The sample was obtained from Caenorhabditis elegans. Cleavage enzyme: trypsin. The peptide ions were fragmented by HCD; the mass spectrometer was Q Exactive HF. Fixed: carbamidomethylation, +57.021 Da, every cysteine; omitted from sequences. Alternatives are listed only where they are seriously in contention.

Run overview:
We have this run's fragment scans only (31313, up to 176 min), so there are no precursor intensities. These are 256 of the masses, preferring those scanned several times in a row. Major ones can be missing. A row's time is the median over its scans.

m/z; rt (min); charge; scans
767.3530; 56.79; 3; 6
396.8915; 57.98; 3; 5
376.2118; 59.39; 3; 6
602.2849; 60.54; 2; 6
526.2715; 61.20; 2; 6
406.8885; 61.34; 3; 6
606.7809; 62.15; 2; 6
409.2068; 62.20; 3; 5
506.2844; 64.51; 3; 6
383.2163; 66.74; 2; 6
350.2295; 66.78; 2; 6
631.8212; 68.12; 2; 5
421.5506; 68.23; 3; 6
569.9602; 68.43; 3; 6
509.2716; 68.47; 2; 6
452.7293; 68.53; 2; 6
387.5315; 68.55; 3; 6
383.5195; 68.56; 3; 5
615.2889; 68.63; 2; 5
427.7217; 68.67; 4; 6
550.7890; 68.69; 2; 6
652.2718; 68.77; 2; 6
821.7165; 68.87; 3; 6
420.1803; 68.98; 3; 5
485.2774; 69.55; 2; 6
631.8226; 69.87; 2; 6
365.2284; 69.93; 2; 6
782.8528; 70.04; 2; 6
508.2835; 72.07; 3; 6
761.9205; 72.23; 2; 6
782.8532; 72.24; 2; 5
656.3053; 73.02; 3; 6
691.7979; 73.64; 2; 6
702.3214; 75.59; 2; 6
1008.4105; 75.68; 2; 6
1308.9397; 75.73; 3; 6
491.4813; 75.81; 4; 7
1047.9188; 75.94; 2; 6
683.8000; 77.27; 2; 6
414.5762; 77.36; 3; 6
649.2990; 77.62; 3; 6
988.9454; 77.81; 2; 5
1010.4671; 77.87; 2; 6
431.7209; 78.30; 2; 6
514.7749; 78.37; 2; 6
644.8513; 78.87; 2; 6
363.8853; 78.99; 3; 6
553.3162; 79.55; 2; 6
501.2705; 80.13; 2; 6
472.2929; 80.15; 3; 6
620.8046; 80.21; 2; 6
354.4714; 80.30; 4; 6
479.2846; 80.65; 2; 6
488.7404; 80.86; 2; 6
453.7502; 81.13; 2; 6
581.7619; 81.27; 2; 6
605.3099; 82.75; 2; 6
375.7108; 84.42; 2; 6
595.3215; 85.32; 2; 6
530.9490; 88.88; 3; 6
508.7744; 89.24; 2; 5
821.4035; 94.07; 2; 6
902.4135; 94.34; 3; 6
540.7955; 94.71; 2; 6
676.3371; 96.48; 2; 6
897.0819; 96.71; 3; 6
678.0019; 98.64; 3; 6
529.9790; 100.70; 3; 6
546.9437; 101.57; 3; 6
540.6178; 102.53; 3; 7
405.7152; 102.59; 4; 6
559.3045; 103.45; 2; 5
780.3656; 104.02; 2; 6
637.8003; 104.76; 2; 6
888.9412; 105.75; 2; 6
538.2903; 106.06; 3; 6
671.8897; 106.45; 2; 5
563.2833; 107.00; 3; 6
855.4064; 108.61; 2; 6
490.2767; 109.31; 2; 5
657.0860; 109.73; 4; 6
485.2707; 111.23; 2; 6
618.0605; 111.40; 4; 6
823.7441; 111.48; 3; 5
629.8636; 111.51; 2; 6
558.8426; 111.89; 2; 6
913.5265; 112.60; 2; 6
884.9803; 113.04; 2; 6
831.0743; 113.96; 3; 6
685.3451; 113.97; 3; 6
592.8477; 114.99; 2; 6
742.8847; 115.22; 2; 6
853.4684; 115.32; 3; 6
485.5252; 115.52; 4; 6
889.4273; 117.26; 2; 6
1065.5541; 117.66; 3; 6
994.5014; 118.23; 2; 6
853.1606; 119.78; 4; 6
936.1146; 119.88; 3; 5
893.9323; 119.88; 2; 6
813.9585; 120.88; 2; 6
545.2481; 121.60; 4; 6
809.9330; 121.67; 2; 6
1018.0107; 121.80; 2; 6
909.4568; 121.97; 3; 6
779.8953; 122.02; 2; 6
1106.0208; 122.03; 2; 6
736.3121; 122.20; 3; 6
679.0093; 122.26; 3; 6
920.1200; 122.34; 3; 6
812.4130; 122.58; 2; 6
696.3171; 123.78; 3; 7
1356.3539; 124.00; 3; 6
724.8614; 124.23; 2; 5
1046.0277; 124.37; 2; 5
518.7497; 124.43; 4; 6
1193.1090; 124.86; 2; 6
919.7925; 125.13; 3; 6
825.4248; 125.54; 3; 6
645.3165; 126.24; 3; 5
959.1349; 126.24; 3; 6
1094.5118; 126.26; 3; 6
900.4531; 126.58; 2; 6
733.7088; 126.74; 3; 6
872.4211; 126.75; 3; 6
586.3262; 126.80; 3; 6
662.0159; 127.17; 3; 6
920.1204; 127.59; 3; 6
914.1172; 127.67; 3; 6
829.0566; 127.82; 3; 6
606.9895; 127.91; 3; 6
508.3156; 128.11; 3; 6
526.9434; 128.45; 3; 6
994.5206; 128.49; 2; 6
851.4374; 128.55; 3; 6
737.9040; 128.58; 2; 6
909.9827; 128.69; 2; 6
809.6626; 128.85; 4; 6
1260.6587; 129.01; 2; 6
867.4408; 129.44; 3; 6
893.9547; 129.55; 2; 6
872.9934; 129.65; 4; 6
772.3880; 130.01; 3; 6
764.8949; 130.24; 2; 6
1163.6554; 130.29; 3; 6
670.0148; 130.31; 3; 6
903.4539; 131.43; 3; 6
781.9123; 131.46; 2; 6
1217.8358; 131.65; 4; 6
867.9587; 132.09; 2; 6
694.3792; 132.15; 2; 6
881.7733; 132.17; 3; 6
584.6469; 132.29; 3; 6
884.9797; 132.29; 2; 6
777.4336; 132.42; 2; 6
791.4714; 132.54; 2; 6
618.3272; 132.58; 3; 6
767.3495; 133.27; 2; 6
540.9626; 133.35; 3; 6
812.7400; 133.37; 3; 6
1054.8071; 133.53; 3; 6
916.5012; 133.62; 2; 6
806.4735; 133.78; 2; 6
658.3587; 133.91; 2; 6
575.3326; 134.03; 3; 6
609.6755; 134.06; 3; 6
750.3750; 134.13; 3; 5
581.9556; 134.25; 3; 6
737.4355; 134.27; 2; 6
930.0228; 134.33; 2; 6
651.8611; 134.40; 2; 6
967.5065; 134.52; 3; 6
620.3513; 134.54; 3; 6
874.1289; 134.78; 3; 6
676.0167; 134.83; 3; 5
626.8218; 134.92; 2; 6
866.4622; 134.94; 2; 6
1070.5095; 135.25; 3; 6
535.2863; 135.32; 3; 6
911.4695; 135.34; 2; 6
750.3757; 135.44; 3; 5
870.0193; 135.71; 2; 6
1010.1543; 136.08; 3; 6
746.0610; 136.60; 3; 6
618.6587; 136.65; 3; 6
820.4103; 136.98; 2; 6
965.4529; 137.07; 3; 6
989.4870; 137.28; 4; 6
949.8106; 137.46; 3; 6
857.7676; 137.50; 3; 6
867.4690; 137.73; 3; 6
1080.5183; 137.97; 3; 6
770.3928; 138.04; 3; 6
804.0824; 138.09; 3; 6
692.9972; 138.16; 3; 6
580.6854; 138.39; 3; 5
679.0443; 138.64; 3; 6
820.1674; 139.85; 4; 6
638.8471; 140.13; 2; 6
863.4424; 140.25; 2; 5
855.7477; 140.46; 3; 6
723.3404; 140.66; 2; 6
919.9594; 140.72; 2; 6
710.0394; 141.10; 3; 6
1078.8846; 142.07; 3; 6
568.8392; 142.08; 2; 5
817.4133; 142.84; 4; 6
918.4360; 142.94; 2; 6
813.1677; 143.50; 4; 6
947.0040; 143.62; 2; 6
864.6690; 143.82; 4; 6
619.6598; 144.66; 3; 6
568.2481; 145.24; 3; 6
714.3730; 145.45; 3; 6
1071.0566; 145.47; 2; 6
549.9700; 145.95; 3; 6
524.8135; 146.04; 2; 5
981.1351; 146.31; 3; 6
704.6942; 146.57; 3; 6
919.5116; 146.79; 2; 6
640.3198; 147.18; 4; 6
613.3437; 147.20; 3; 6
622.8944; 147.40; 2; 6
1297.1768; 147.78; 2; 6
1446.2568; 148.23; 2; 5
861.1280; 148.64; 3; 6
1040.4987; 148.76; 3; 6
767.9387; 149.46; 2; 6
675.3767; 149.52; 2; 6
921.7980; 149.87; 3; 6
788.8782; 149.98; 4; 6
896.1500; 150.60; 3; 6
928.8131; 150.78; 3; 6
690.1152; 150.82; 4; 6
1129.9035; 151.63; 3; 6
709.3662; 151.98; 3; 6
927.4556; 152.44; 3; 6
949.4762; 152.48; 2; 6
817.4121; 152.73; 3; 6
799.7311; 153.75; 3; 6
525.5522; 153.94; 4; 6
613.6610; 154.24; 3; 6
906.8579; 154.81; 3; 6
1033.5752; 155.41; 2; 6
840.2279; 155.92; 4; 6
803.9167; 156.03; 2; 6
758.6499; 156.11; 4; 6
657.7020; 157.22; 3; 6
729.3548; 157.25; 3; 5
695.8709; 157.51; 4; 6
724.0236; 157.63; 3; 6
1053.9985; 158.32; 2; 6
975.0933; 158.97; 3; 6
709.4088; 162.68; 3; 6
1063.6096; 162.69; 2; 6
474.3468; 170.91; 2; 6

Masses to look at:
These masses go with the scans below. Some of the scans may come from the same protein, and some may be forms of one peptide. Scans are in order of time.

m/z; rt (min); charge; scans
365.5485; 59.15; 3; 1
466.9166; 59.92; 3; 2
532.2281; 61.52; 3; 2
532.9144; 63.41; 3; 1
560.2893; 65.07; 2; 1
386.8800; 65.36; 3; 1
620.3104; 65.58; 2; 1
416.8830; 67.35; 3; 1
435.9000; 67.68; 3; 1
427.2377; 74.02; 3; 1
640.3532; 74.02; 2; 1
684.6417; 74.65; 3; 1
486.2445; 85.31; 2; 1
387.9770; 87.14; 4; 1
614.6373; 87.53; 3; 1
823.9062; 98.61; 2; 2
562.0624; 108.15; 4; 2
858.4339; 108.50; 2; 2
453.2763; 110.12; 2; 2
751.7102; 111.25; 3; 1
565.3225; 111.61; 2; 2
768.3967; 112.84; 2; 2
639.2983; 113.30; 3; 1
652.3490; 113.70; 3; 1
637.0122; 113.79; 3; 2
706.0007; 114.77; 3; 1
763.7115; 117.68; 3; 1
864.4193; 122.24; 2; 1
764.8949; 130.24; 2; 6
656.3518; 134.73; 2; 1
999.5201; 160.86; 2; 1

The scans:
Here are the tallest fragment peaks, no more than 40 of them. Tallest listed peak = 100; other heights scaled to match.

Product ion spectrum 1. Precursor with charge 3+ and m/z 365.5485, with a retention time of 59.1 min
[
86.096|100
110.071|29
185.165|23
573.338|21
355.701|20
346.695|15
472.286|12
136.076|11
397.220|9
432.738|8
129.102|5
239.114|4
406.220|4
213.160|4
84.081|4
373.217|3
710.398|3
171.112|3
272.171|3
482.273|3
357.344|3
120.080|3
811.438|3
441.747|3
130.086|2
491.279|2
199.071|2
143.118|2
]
Match: IVATHTVTPR
P(correct): 0.99
Protein: Zinc finger protein syd-9 (syd-9, A0A5E4M3Q4)
Fragment ions:
86.096	imm L/I
110.071	imm H
143.118	int(VA-CO)
171.112	int(VA)
185.165	a2
213.160	b2
239.114	int(TH)
272.171	y2
346.695	y6-H2O^2
355.701	y6^2
373.217	y3
397.220	y7-H2O^2
406.220	y7^2
432.738	y8-H2O^2
441.747	y8^2
472.286	y4
482.273	y9-H2O^2
491.279	y9^2
573.338	y5
710.398	y6
811.438	y7

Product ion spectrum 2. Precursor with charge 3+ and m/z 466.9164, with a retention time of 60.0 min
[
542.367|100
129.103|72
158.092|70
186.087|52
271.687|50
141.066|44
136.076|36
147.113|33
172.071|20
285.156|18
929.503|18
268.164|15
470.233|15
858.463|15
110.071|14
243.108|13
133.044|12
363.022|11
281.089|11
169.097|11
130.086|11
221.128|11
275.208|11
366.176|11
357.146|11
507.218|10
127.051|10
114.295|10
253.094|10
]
Match: NAGNLANSDPAVKK
P(correct): 0.99
Protein: ATP synthase-coupling factor 6, mitochondrial (atp-4, O16517)
Fragment ions:
129.103	y1-H2O
130.086	y1-NH3
147.113	y1
158.092	a2
169.097	int(PA)
172.071	int(GN)
186.087	b2
243.108	b3
268.164	int(PAV)
271.687	y5^2
275.208	y2
285.156	int(GNL)
357.146	b4
470.233	b5
542.367	y5
858.463	y8
929.503	y9

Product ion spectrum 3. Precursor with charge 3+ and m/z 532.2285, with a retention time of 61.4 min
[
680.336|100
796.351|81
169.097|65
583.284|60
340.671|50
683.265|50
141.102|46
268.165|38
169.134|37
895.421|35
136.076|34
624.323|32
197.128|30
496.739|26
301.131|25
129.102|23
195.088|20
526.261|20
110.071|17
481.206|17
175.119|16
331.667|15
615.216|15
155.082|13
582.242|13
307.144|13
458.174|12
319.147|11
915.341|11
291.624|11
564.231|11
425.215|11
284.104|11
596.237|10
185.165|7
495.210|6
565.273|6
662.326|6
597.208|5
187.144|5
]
Match: YHGHSMSDPGTSYR
P(correct): 0.99
Protein: Probable pyruvate dehydrogenase E1 component subunit alpha, mitochondrial (pdha-1, P52899)
Fragment ions:
110.071	imm H
136.076	imm Y
155.082	int(PG)
175.119	y1
195.088	int(HG)
291.624	b5^2
301.131	b2
331.667	y6-H2O^2
340.671	y6^2
425.215	y3
458.174	b8^2
495.210	b4
526.261	y4
564.231	b5-H2O
565.273	y5-H2O
582.242	b5
583.284	y5
662.326	y6-H2O
680.336	y6
915.341	b8

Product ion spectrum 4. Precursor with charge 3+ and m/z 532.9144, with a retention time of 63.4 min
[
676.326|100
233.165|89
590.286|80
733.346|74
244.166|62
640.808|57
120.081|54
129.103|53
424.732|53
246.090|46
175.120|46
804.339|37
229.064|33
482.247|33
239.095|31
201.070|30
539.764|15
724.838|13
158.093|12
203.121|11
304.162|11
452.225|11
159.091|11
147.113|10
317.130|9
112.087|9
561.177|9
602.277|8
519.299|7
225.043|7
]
Match: MNATTDDSLESTRR
P(correct): 0.99
Protein: Synaptosomal-associated protein (ric-4, O62414)
Fragment ions:
112.087	imm R-NH3
158.093	y1-NH3
175.120	y1
229.064	b2-NH3
246.090	b2
317.130	b3
424.732	y7^2
482.247	y8^2
519.299	y4
539.764	y9^2
590.286	y10^2
640.808	y11^2
676.326	y12^2
724.838	y13-NH3^2
733.346	y13^2

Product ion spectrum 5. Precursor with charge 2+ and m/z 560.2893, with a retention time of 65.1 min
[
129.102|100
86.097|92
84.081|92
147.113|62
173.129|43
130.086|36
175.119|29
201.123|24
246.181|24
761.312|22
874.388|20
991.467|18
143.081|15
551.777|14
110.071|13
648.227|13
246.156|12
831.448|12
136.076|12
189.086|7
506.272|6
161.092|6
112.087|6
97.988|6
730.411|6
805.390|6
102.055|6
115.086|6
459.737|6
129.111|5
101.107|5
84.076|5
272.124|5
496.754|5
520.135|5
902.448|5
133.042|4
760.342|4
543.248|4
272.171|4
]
Match: KCDDEIIVK
P(correct): 0.99
Protein: 5'-3' exoribonuclease 1 (xrn-1, Q9BHK7)
Fragment ions:
84.081	imm K-NH3
86.097	imm L/I
101.107	a1
102.055	imm E
129.102	y1-H2O
130.086	y1-NH3
133.042	imm C(cam)
147.113	y1
246.181	y2
520.135	int(CDDE)
551.777	prec-NH3^2
648.227	b5
761.312	b6
831.448	y7
874.388	b7
991.467	y8

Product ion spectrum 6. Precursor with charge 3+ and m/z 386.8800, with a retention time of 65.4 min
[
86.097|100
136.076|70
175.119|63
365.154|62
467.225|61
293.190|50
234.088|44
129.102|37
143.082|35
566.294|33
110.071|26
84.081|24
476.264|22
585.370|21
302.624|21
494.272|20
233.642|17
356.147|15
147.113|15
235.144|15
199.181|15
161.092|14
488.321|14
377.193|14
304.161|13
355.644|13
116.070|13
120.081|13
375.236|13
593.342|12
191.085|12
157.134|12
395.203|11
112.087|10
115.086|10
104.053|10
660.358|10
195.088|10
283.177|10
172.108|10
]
Match: VGHTVVVYER
P(correct): 0.99
Protein: glutamate synthase (NADH) (CELE_W07E11.1, K8F7V7)
Fragment ions:
110.071	imm H
112.087	imm R-NH3
129.102	a2
136.076	imm Y
175.119	y1
304.161	y2
377.193	b4-H2O
395.203	b4
467.225	y3
476.264	b5-H2O
494.272	b5
566.294	y4
593.342	b6

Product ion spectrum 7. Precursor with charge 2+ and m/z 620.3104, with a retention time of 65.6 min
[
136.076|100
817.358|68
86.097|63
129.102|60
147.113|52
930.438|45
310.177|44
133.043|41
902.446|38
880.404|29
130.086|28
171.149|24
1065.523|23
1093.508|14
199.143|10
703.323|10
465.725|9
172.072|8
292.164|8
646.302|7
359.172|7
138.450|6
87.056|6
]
Match: RMESAAGNLYK
P(correct): 0.99
Protein: Probable pyruvate dehydrogenase E1 component subunit alpha, mitochondrial (pdha-1, P52899)
Fragment ions:
86.097	imm L/I
87.056	imm N
129.102	y1-H2O
130.086	y1-NH3
136.076	imm Y
147.113	y1
172.072	int(GN)
292.164	y2-H2O
310.177	y2
465.725	b9^2
646.302	b6
703.323	b7
817.358	b8
902.446	a9
930.438	b9
1065.523	y10-H2O
1093.508	b10

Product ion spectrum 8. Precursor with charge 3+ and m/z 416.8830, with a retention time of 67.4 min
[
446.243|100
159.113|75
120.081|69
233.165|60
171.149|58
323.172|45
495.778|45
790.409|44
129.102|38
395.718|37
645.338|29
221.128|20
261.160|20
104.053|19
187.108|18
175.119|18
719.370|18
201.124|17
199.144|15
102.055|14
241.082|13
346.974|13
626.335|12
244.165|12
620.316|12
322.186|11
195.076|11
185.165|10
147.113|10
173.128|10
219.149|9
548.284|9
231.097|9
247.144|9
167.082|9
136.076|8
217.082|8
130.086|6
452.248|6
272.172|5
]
Match: EEVTFNTRPR
P(correct): 0.99
Protein: 5'-3' exoribonuclease 1 (xrn-1, Q9BHK7)
Fragment ions:
102.055	a1
120.081	imm F
175.119	y1
231.097	a2
241.082	b2-H2O
272.172	y2
322.186	y5^2
395.718	y6^2
446.243	y7^2
495.778	y8^2
626.335	y5-NH3

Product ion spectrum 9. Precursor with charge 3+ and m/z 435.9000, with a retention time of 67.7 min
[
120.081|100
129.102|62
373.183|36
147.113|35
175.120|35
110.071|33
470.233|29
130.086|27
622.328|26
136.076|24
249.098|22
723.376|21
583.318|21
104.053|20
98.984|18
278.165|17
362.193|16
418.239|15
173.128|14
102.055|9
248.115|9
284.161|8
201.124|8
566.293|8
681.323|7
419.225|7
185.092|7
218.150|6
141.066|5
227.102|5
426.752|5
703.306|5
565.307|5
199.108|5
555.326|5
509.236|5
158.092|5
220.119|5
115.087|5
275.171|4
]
Match: TRDPITGFKDR
P(correct): 0.99
Protein: Probable pyruvate dehydrogenase E1 component subunit alpha, mitochondrial (pdha-1, P52899)
Fragment ions:
120.081	imm F
158.092	y1-NH3
175.120	y1
362.193	y6^2
373.183	b3
418.239	y3
419.225	int(ITGF)
470.233	b4
555.326	a5
565.307	y4
566.293	b10^2
583.318	b5
622.328	y5
723.376	y6

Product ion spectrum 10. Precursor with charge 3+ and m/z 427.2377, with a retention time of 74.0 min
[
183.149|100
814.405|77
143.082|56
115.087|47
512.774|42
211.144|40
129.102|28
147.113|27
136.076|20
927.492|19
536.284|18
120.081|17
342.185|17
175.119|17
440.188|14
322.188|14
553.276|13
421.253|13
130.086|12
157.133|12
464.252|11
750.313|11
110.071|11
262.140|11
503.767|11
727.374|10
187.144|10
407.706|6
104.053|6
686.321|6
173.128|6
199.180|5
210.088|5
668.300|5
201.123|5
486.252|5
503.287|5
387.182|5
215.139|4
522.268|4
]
Match: AALPISSHQLDK
P(correct): 0.99
Protein: Carbonic anhydrase (cah-6, O02637)
Fragment ions:
110.071	imm H
115.087	a2
129.102	y1-H2O
130.086	y1-NH3
143.082	b2
147.113	y1
173.128	int(IS-CO)
183.149	int(LP-CO)
201.123	int(IS)
211.144	int(LP)
262.140	y2
342.185	y9^3
407.706	y7^2
440.188	int(SSHQ)
464.252	y8^2
486.252	y4-NH3
503.287	y4
503.767	y9-H2O^2
512.774	y9^2
522.268	int(PISSH)
727.374	y6
814.405	y7
927.492	y8

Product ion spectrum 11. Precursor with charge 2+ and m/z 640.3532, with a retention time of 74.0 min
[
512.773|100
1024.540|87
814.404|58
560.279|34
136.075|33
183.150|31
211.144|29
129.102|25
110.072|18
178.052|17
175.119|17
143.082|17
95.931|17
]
Same neutral mass as scan 10, in a different charge state and at about the same time. Recurring here: scan 10's b2, y7 and y9^2.
Match: AALPISSHQLDK
P(correct): 0.90
Protein: Carbonic anhydrase (cah-6, O02637)
Fragment ions:
110.072	imm H
129.102	y1-H2O
143.082	b2
183.150	int(LP-CO)
211.144	int(LP)
512.773	y9^2
814.404	y7
1024.540	y9

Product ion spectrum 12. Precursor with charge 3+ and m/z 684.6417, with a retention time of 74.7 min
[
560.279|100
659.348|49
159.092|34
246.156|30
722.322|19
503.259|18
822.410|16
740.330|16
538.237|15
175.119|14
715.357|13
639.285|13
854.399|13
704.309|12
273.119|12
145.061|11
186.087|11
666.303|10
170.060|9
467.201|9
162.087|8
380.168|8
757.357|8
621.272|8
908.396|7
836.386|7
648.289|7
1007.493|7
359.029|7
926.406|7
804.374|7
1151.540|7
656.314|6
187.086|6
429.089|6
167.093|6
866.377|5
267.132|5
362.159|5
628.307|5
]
Match: no peptide assigned

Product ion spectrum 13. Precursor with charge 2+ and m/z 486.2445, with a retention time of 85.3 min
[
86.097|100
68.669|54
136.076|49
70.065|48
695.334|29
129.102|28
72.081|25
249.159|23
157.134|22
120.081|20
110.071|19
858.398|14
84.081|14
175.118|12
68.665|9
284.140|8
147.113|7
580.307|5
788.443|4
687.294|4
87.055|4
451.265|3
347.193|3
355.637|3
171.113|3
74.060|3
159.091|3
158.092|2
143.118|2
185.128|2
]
Match: LYDEYLR
P(correct): 0.95
Protein: Acetoacetyl-CoA synthetase (sur-5, Q21166)
Fragment ions:
86.097	imm L/I
136.076	imm Y
158.092	y1-NH3
175.118	y1
249.159	a2
451.265	y3
580.307	y4
695.334	y5
858.398	y6

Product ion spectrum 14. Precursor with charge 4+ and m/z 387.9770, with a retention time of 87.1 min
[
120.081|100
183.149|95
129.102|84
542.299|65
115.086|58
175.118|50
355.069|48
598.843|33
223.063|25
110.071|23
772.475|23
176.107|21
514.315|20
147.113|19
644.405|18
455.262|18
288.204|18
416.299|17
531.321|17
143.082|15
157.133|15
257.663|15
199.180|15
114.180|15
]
Relative to scan 10, this peptide measures about 269.19 Da heavier. Shared peaks include that scan's b2. Shifted by that mass, divided by the ion's charge: scan 10's y1 to 416.299 (y3 here), y2 to 531.321 (y4 here), y4 to 772.475 (y6 here), y7^2 to 542.299 (y9^2 here), y8^2 to 598.843 (y10^2 here).
Match: AALPISSHQLDKLR
P(correct): 0.99
Protein: Carbonic anhydrase (cah-6, O02637)
Fragment ions:
110.071	imm H
115.086	a2
143.082	b2
175.118	y1
288.204	y2
416.299	y3
455.262	y7^2
531.321	y4
542.299	y9^2
598.843	y10^2
644.405	y5
772.475	y6

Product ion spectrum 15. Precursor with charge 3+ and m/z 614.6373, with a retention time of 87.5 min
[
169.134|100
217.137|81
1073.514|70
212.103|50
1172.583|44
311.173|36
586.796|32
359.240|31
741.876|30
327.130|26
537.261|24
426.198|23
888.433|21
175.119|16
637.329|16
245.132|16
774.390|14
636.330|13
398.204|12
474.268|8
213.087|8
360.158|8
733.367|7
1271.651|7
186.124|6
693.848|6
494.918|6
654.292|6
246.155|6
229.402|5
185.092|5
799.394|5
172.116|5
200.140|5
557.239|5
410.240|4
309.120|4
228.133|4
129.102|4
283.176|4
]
Match: IMDPNVVGQNHYDIAR
P(correct): 0.99
Protein: ATP synthase subunit beta, mitochondrial (atp-2, P46561)
Fragment ions:
175.119	y1
185.092	int(DP-CO)
212.103	int(PN)
213.087	int(DP)
217.137	a2
245.132	b2
246.155	y2
311.173	int(PNV)
327.130	int(DPN)
359.240	y3
360.158	b3
410.240	int(PNVV)
426.198	int(DPNV)
474.268	y4
494.918	y13^3
537.261	y9^2
586.796	y10^2
636.330	y11^2
637.329	y5
733.367	y13-NH3^2
741.876	y13^2
774.390	y6
799.394	y14^2
888.433	y7
1073.514	y9
1172.583	y10
1271.651	y11

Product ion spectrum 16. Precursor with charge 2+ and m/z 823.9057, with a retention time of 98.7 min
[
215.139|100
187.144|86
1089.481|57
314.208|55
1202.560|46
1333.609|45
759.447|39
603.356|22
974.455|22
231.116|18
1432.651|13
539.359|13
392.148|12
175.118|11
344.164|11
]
Match: TLVMLDDQGEQLER
P(correct): 0.90
Protein: Synaptosomal-associated protein (ric-4, O62414)
Fragment ions:
175.118	y1
187.144	a2
215.139	b2
231.116	int(VM)
314.208	b3
974.455	y8
1089.481	y9
1202.560	y10
1333.609	y11

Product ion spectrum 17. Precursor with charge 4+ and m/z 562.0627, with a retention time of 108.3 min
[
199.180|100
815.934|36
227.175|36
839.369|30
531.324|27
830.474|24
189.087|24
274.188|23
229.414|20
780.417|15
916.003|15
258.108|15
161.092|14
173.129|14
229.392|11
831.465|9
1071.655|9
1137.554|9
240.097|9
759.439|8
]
Match: IITSSLATEEELKAIDKEVR
P(correct): 0.90
Protein: Probable pyruvate dehydrogenase E1 component subunit alpha, mitochondrial (pdha-1, P52899)
Fragment ions:
161.092	int(TS-CO)
189.087	int(TS)
199.180	a2
227.175	b2
274.188	y2
531.324	y4
759.439	y6
780.417	y13^2
815.934	y14^2
830.474	y7
916.003	y16^2
1071.655	y9

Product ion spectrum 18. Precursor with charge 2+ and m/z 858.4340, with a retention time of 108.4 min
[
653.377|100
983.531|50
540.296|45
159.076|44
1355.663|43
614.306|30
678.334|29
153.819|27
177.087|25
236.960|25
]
Match: AFAHLITTGAQDELASA
P(correct): 0.90
Protein: Myosin regulatory light chain 1 (mlc-1, P19625) (or a close relative)
Fragment ions:
159.076	y2-H2O
177.087	y2
540.296	b5
653.377	b6
678.334	b13^2
983.531	b10
1355.663	b13

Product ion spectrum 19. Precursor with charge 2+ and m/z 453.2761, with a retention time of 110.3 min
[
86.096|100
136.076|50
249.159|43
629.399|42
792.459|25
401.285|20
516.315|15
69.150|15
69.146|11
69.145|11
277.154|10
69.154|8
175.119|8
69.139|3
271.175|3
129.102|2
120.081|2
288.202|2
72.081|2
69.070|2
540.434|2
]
Match: IYLDLIR
P(correct): 0.99
Protein: glutamate synthase (NADH) (CELE_W07E11.1, K8F7V7)
Fragment ions:
86.096	imm L/I
136.076	imm Y
175.119	y1
249.159	a2
271.175	y2-NH3
277.154	b2
288.202	y2
401.285	y3
516.315	y4
629.399	y5
792.459	y6

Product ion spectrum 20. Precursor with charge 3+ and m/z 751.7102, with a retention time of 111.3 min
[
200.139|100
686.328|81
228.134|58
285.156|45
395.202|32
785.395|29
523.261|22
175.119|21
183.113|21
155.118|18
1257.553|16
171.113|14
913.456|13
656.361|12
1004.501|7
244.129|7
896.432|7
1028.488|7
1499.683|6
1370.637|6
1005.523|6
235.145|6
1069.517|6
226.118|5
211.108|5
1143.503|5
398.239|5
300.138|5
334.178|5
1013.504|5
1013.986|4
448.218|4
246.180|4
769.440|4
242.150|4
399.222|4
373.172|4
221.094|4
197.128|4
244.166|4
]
Match: NLGLLDKELNDDQVYQGYR
P(correct): 0.99
Protein: glutamate synthase (NADH) (CELE_W07E11.1, K8F7V7)
Fragment ions:
171.113	int(LG)
175.119	y1
200.139	a2
211.108	b2-NH3
221.094	int(GY)
228.134	b2
244.129	int(DK)
285.156	b3
373.172	int(DKE)
395.202	y3
398.239	b4
399.222	int(GLLD)
448.218	int(VYQG)
523.261	y4
686.328	y5
785.395	y6
896.432	y7-NH3
913.456	y7
1004.501	y17-H2O^2
1013.504	y17^2
1028.488	y8
1143.503	y9
1257.553	y10
1370.637	y11
1499.683	y12

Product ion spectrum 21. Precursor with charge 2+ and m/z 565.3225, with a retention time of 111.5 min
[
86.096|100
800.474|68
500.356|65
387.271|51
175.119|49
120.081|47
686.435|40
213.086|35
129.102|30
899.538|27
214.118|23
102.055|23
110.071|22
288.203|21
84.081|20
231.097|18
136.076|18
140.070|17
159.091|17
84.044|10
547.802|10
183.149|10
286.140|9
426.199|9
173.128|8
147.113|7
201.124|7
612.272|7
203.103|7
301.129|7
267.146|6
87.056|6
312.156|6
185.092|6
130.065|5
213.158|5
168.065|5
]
Match: ETVNWIVIR
P(correct): 0.99
Protein: Carbonic anhydrase (cah-6, O02637)
Fragment ions:
84.044	imm E-H2O
86.096	imm L/I
87.056	imm N
102.055	a1
159.091	imm W
173.128	int(TV-CO)
175.119	y1
201.124	int(TV)
203.103	a2
213.086	b2-H2O
213.158	int(IV)
214.118	int(VN)
231.097	b2
288.203	y2
301.129	int(NW)
312.156	b3-H2O
387.271	y3
426.199	b4-H2O
500.356	y4
612.272	b5-H2O
686.435	y5
800.474	y6
899.538	y7

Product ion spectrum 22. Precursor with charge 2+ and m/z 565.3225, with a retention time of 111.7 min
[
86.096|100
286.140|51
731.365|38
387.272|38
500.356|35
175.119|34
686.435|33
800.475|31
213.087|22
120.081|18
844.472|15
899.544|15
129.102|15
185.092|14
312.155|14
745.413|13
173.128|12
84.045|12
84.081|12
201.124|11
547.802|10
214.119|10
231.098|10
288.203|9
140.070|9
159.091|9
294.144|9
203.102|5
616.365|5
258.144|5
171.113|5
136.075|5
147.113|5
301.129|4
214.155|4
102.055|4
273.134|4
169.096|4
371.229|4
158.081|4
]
Same precursor as scan 21 and at about the same time. The peaks in common include scan 21's b2, y1, y2, y3, y4, y5, y6 and y7.
Match: ETVNWIVIR
P(correct): 0.99
Protein: Carbonic anhydrase (cah-6, O02637)
Fragment ions:
84.045	imm E-H2O
86.096	imm L/I
102.055	a1
159.091	imm W
173.128	int(TV-CO)
175.119	y1
201.124	int(TV)
203.102	a2
213.087	b2-H2O
214.119	int(VN)
231.098	b2
273.134	int(NW-CO)
288.203	y2
301.129	int(NW)
312.155	b3-H2O
387.272	y3
500.356	y4
686.435	y5
800.475	y6
899.544	y7

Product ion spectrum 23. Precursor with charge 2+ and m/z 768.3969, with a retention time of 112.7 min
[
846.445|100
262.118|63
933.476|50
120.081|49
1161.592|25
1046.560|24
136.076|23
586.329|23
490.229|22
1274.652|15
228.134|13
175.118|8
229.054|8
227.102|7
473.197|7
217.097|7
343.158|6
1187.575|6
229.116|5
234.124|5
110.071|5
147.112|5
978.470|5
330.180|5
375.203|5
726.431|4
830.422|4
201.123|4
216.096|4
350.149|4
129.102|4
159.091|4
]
Match: FNLDLSPYPTVNR
P(correct): 0.99
Protein: Probable maleylacetoacetate isomerase (gst-42, Q18938)
Fragment ions:
120.081	imm F
136.076	imm Y
175.118	y1
201.123	int(LS)
228.134	int(NL)
229.116	int(LD)
234.124	a2
262.118	b2
343.158	int(NLD)
375.203	b3
473.197	b4-NH3
490.229	b4
586.329	y5
846.445	y7
933.476	y8
1046.560	y9
1161.592	y10

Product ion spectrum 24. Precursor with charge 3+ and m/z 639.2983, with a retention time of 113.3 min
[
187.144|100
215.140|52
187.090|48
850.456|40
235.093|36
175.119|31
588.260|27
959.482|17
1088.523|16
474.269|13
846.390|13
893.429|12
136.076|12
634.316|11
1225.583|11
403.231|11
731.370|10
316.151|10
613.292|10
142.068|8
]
Match: MMSLDIHELDQEAIDR
P(correct): 0.99
Protein: Small ribosomal subunit protein uS9m (mrps-9, P34388)
Fragment ions:
175.119	y1
235.093	a2
316.151	int(SLD)
403.231	y3
474.269	y4
613.292	y10^2
731.370	y6
846.390	y7
959.482	y8
1088.523	y9
1225.583	y10

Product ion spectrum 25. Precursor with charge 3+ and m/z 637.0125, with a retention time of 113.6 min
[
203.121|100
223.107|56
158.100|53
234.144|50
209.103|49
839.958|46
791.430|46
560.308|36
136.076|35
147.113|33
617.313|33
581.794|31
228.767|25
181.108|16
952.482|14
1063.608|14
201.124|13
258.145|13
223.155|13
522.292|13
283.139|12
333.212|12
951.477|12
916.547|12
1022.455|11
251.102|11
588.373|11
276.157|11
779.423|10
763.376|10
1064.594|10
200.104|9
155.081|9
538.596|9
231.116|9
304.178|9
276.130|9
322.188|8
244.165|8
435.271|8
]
Match: MVPGQELTHSIQAAIVSK
P(correct): 0.90
Protein: Acetoacetyl-CoA synthetase (sur-5, Q21166)
Fragment ions:
147.113	y1
203.121	a2
231.116	b2
234.144	y2
283.139	int(PGQ)
333.212	y3
560.308	y16^3
588.373	y6
791.430	y15^2
839.958	y16^2
916.547	y9

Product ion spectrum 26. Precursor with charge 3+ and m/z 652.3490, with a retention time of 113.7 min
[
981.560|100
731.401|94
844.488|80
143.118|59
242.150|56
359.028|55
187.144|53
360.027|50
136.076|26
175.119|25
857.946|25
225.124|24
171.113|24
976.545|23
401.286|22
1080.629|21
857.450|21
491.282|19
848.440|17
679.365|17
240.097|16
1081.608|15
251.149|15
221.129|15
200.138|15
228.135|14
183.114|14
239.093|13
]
Match: IQENLNYVHLSAGDLLR
P(correct): 0.99
Protein: UMP-CMP kinase 2 (F40F8.1, Q20230)
Fragment ions:
136.076	imm Y
175.119	y1
200.138	int(NL-CO)
225.124	b2-NH3
228.135	int(NL)
242.150	b2
251.149	int(HL)
401.286	y3
491.282	y9^2
679.365	y12^2
731.401	y7
844.488	y8
848.440	y15-H2O^2
857.450	y15^2
857.946	y15^2 iso1

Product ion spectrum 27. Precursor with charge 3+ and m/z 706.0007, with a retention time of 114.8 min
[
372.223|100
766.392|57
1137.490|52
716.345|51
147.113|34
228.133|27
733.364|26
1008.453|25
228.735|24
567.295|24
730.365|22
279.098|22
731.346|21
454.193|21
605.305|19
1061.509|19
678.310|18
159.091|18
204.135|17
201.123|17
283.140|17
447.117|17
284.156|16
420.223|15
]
Match: ARPQNYYDEFVQNAWSK
P(correct): 0.99
Protein: Uncharacterized protein (C46G7.2, O02141)
Fragment ions:
147.113	y1
159.091	imm W
228.133	int(VQ)
279.098	int(YD)
284.156	b5^2
420.223	y3
567.295	b5
605.305	y5
716.345	y6-NH3
730.365	b6
733.364	y6
1008.453	b8
1137.490	b9

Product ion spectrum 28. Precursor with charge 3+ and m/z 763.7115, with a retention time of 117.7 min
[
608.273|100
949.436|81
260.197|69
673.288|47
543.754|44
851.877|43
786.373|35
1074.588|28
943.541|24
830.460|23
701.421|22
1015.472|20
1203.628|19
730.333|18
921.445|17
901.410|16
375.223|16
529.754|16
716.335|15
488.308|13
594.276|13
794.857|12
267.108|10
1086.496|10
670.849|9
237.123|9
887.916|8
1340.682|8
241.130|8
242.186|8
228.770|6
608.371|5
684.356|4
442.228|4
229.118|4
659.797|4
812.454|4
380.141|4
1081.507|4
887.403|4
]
Match: TREGNDLYHEMIEGGVIDLK
P(correct): 0.99
Protein: ATP synthase subunit beta, mitochondrial (atp-2, P46561)
Fragment ions:
229.118	int(DL)
241.130	b2-NH3
242.186	y2-H2O
260.197	y2
267.108	int(HE)
375.223	y3
488.308	y4
543.754	b9^2
608.273	b10^2
670.849	y12^2
673.288	b6
701.421	y7
730.333	b12^2
786.373	b7
794.857	b13^2
812.454	y8-H2O
830.460	y8
851.877	b15^2
901.410	b16^2
921.445	a8
943.541	y9
949.436	b8
1015.472	b18^2
1074.588	y10
1086.496	b9
1203.628	y11
1340.682	y12

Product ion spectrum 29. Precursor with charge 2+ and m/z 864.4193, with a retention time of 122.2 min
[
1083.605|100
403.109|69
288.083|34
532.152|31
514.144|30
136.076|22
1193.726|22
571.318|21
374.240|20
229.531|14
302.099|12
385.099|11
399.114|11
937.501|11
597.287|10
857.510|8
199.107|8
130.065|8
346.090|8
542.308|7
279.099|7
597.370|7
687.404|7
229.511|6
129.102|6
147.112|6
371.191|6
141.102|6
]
Match: [Acetyl]-SGDDDIPEGLEAINLK
P(correct): 0.90
Protein: Synaptosomal-associated protein (ric-4, O62414)
Fragment ions:
129.102	y1-H2O
147.112	y1
288.083	int(GDD)
302.099	b3
346.090	int(DDD)
371.191	int(GLEA)
374.240	y3
399.114	b4-H2O
403.109	int(GDDD)
514.144	b5-H2O
532.152	b5
542.308	y10^2
597.287	int(PEGLEA)
687.404	y6
857.510	y8
1083.605	y10

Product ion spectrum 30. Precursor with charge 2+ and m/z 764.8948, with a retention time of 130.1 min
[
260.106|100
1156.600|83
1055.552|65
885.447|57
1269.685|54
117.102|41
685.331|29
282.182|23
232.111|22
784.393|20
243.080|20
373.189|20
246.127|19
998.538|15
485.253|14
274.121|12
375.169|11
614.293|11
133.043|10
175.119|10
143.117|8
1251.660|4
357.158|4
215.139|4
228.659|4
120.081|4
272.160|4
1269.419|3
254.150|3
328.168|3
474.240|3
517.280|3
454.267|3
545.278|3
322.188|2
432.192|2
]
Match: VCLTGLTVAEYFR
P(correct): 0.99
Protein: ATP synthase subunit beta, mitochondrial (atp-2, P46561)
Fragment ions:
120.081	imm F
133.043	imm C(cam)
175.119	y1
215.139	int(LT)
232.111	a2
246.127	int(CL-CO)
254.150	int(LTG-H2O)
260.106	b2
272.160	int(LTG)
274.121	int(CL)
322.188	y2
357.158	int(CLT-H2O)
373.189	b3
375.169	int(CLT)
432.192	int(CLTG)
474.240	b4
485.253	y3
614.293	y4
685.331	y5
784.393	y6
885.447	y7
998.538	y8
1055.552	y9
1156.600	y10
1269.685	y11

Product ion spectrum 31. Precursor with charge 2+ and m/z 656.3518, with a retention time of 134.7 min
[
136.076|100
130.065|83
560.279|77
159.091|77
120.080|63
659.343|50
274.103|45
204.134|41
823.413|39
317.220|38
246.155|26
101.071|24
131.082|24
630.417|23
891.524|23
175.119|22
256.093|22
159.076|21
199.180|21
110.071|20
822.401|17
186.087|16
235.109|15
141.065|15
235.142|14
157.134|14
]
Match: ASDFNFLTVLGK
P(correct): 0.99
Protein: Protein kinase C-like 2 (pkc-2, P90980)
Fragment ions:
120.080	imm F
131.082	a2
141.065	b2-H2O
159.076	b2
204.134	y2
256.093	b3-H2O
274.103	b3
317.220	y3
630.417	y6
891.524	y8

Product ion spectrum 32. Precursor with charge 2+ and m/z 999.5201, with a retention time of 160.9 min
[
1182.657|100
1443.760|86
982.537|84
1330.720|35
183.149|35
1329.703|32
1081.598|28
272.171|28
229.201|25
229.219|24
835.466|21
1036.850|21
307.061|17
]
Match: EASGPINFTVFLTLFGER
P(correct): 0.90
Protein: Myosin regulatory light chain 1 (mlc-1, P19625) (or a close relative)
Fragment ions:
835.466	y7
982.537	y8
1081.598	y9
1182.657	y10
1329.703	y11
1443.760	y12

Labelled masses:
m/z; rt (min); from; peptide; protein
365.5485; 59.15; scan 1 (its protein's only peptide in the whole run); IVATHTVTPR; syd-9 (rests on one peptide)
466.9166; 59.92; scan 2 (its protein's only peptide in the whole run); NAGNLANSDPAVKK; atp-4 (rests on one peptide)
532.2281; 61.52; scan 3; YHGHSMSDPGTSYR; pdha-1
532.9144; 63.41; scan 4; MNATTDDSLESTRR; ric-4
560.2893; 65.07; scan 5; KCDDEIIVK; xrn-1
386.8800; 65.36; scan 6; VGHTVVVYER; glutamate synthase (NADH) (K8F7V7)
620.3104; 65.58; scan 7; RMESAAGNLYK; pdha-1
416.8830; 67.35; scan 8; EEVTFNTRPR; xrn-1
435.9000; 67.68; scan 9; TRDPITGFKDR; pdha-1
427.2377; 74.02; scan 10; AALPISSHQLDK; cah-6
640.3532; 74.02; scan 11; AALPISSHQLDK; cah-6
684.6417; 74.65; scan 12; unlabelled; -
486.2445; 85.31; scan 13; LYDEYLR; sur-5
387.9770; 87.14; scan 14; AALPISSHQLDKLR; cah-6
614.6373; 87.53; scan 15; IMDPNVVGQNHYDIAR; atp-2
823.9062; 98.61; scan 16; TLVMLDDQGEQLER; ric-4
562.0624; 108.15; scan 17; IITSSLATEEELKAIDKEVR; pdha-1
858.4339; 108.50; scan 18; AFAHLITTGAQDELASA; mlc-1 (or a close relative)
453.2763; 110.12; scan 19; IYLDLIR; glutamate synthase (NADH) (K8F7V7)
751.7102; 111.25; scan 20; NLGLLDKELNDDQVYQGYR; glutamate synthase (NADH) (K8F7V7)
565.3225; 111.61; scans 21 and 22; ETVNWIVIR; cah-6
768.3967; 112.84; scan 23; FNLDLSPYPTVNR; gst-42
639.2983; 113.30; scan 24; MMSLDIHELDQEAIDR; mrps-9
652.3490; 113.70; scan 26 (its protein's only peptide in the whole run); IQENLNYVHLSAGDLLR; F40F8.1 (rests on one peptide)
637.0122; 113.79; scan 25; MVPGQELTHSIQAAIVSK; sur-5
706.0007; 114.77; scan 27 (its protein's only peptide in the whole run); ARPQNYYDEFVQNAWSK; C46G7.2 (rests on one peptide)
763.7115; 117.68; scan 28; TREGNDLYHEMIEGGVIDLK; atp-2
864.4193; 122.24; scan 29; [Acetyl]-SGDDDIPEGLEAINLK; ric-4
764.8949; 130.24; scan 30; VCLTGLTVAEYFR; atp-2
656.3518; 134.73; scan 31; ASDFNFLTVLGK; pkc-2
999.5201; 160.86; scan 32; EASGPINFTVFLTLFGER; mlc-1 (or a close relative)

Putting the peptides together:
- Scans 3, 7, 9 and 17: 4 peptides of Probable pyruvate dehydrogenase E1 component subunit alpha, mitochondrial (pdha-1, P52899). These scans cover residues 67-77, 283-296 and 307-337 of its 397 residues.
- Scans 4, 16 and 29: 3 peptides of Synaptosomal-associated protein (ric-4, O62414). These scans cover residues 2-31 and 46-59 of its 207 residues.
- Scans 5 and 8: 2 peptides of 5'-3' exoribonuclease 1 (xrn-1, Q9BHK7). These scans cover residues 226-235 and 793-801 of its 1591 residues.
- Scans 6, 19 and 20: 3 peptides of glutamate synthase (NADH) (CELE_W07E11.1, K8F7V7). These scans cover residues 450-456, 728-746 and 1846-1855 of its 2185 residues.
- Scans 10, 11, 14, 21 and 22: 3 peptides of Carbonic anhydrase (cah-6, O02637). These scans cover residues 249-271 of its 319 residues.
- Scans 13 and 25: 2 peptides of Acetoacetyl-CoA synthetase (sur-5, Q21166). These scans cover residues 413-419 and 621-638 of its 700 residues.
- Scans 15, 28 and 30: 3 peptides of ATP synthase subunit beta, mitochondrial (atp-2, P46561). These scans cover residues 249-268, 291-303 and 416-431 of its 538 residues.
- Scans 18 and 32: 2 peptides of Myosin regulatory light chain 1 (mlc-1, P19625). These scans cover residues 71-88 and 154-170 of its 170 residues. Each could also come from a close relative.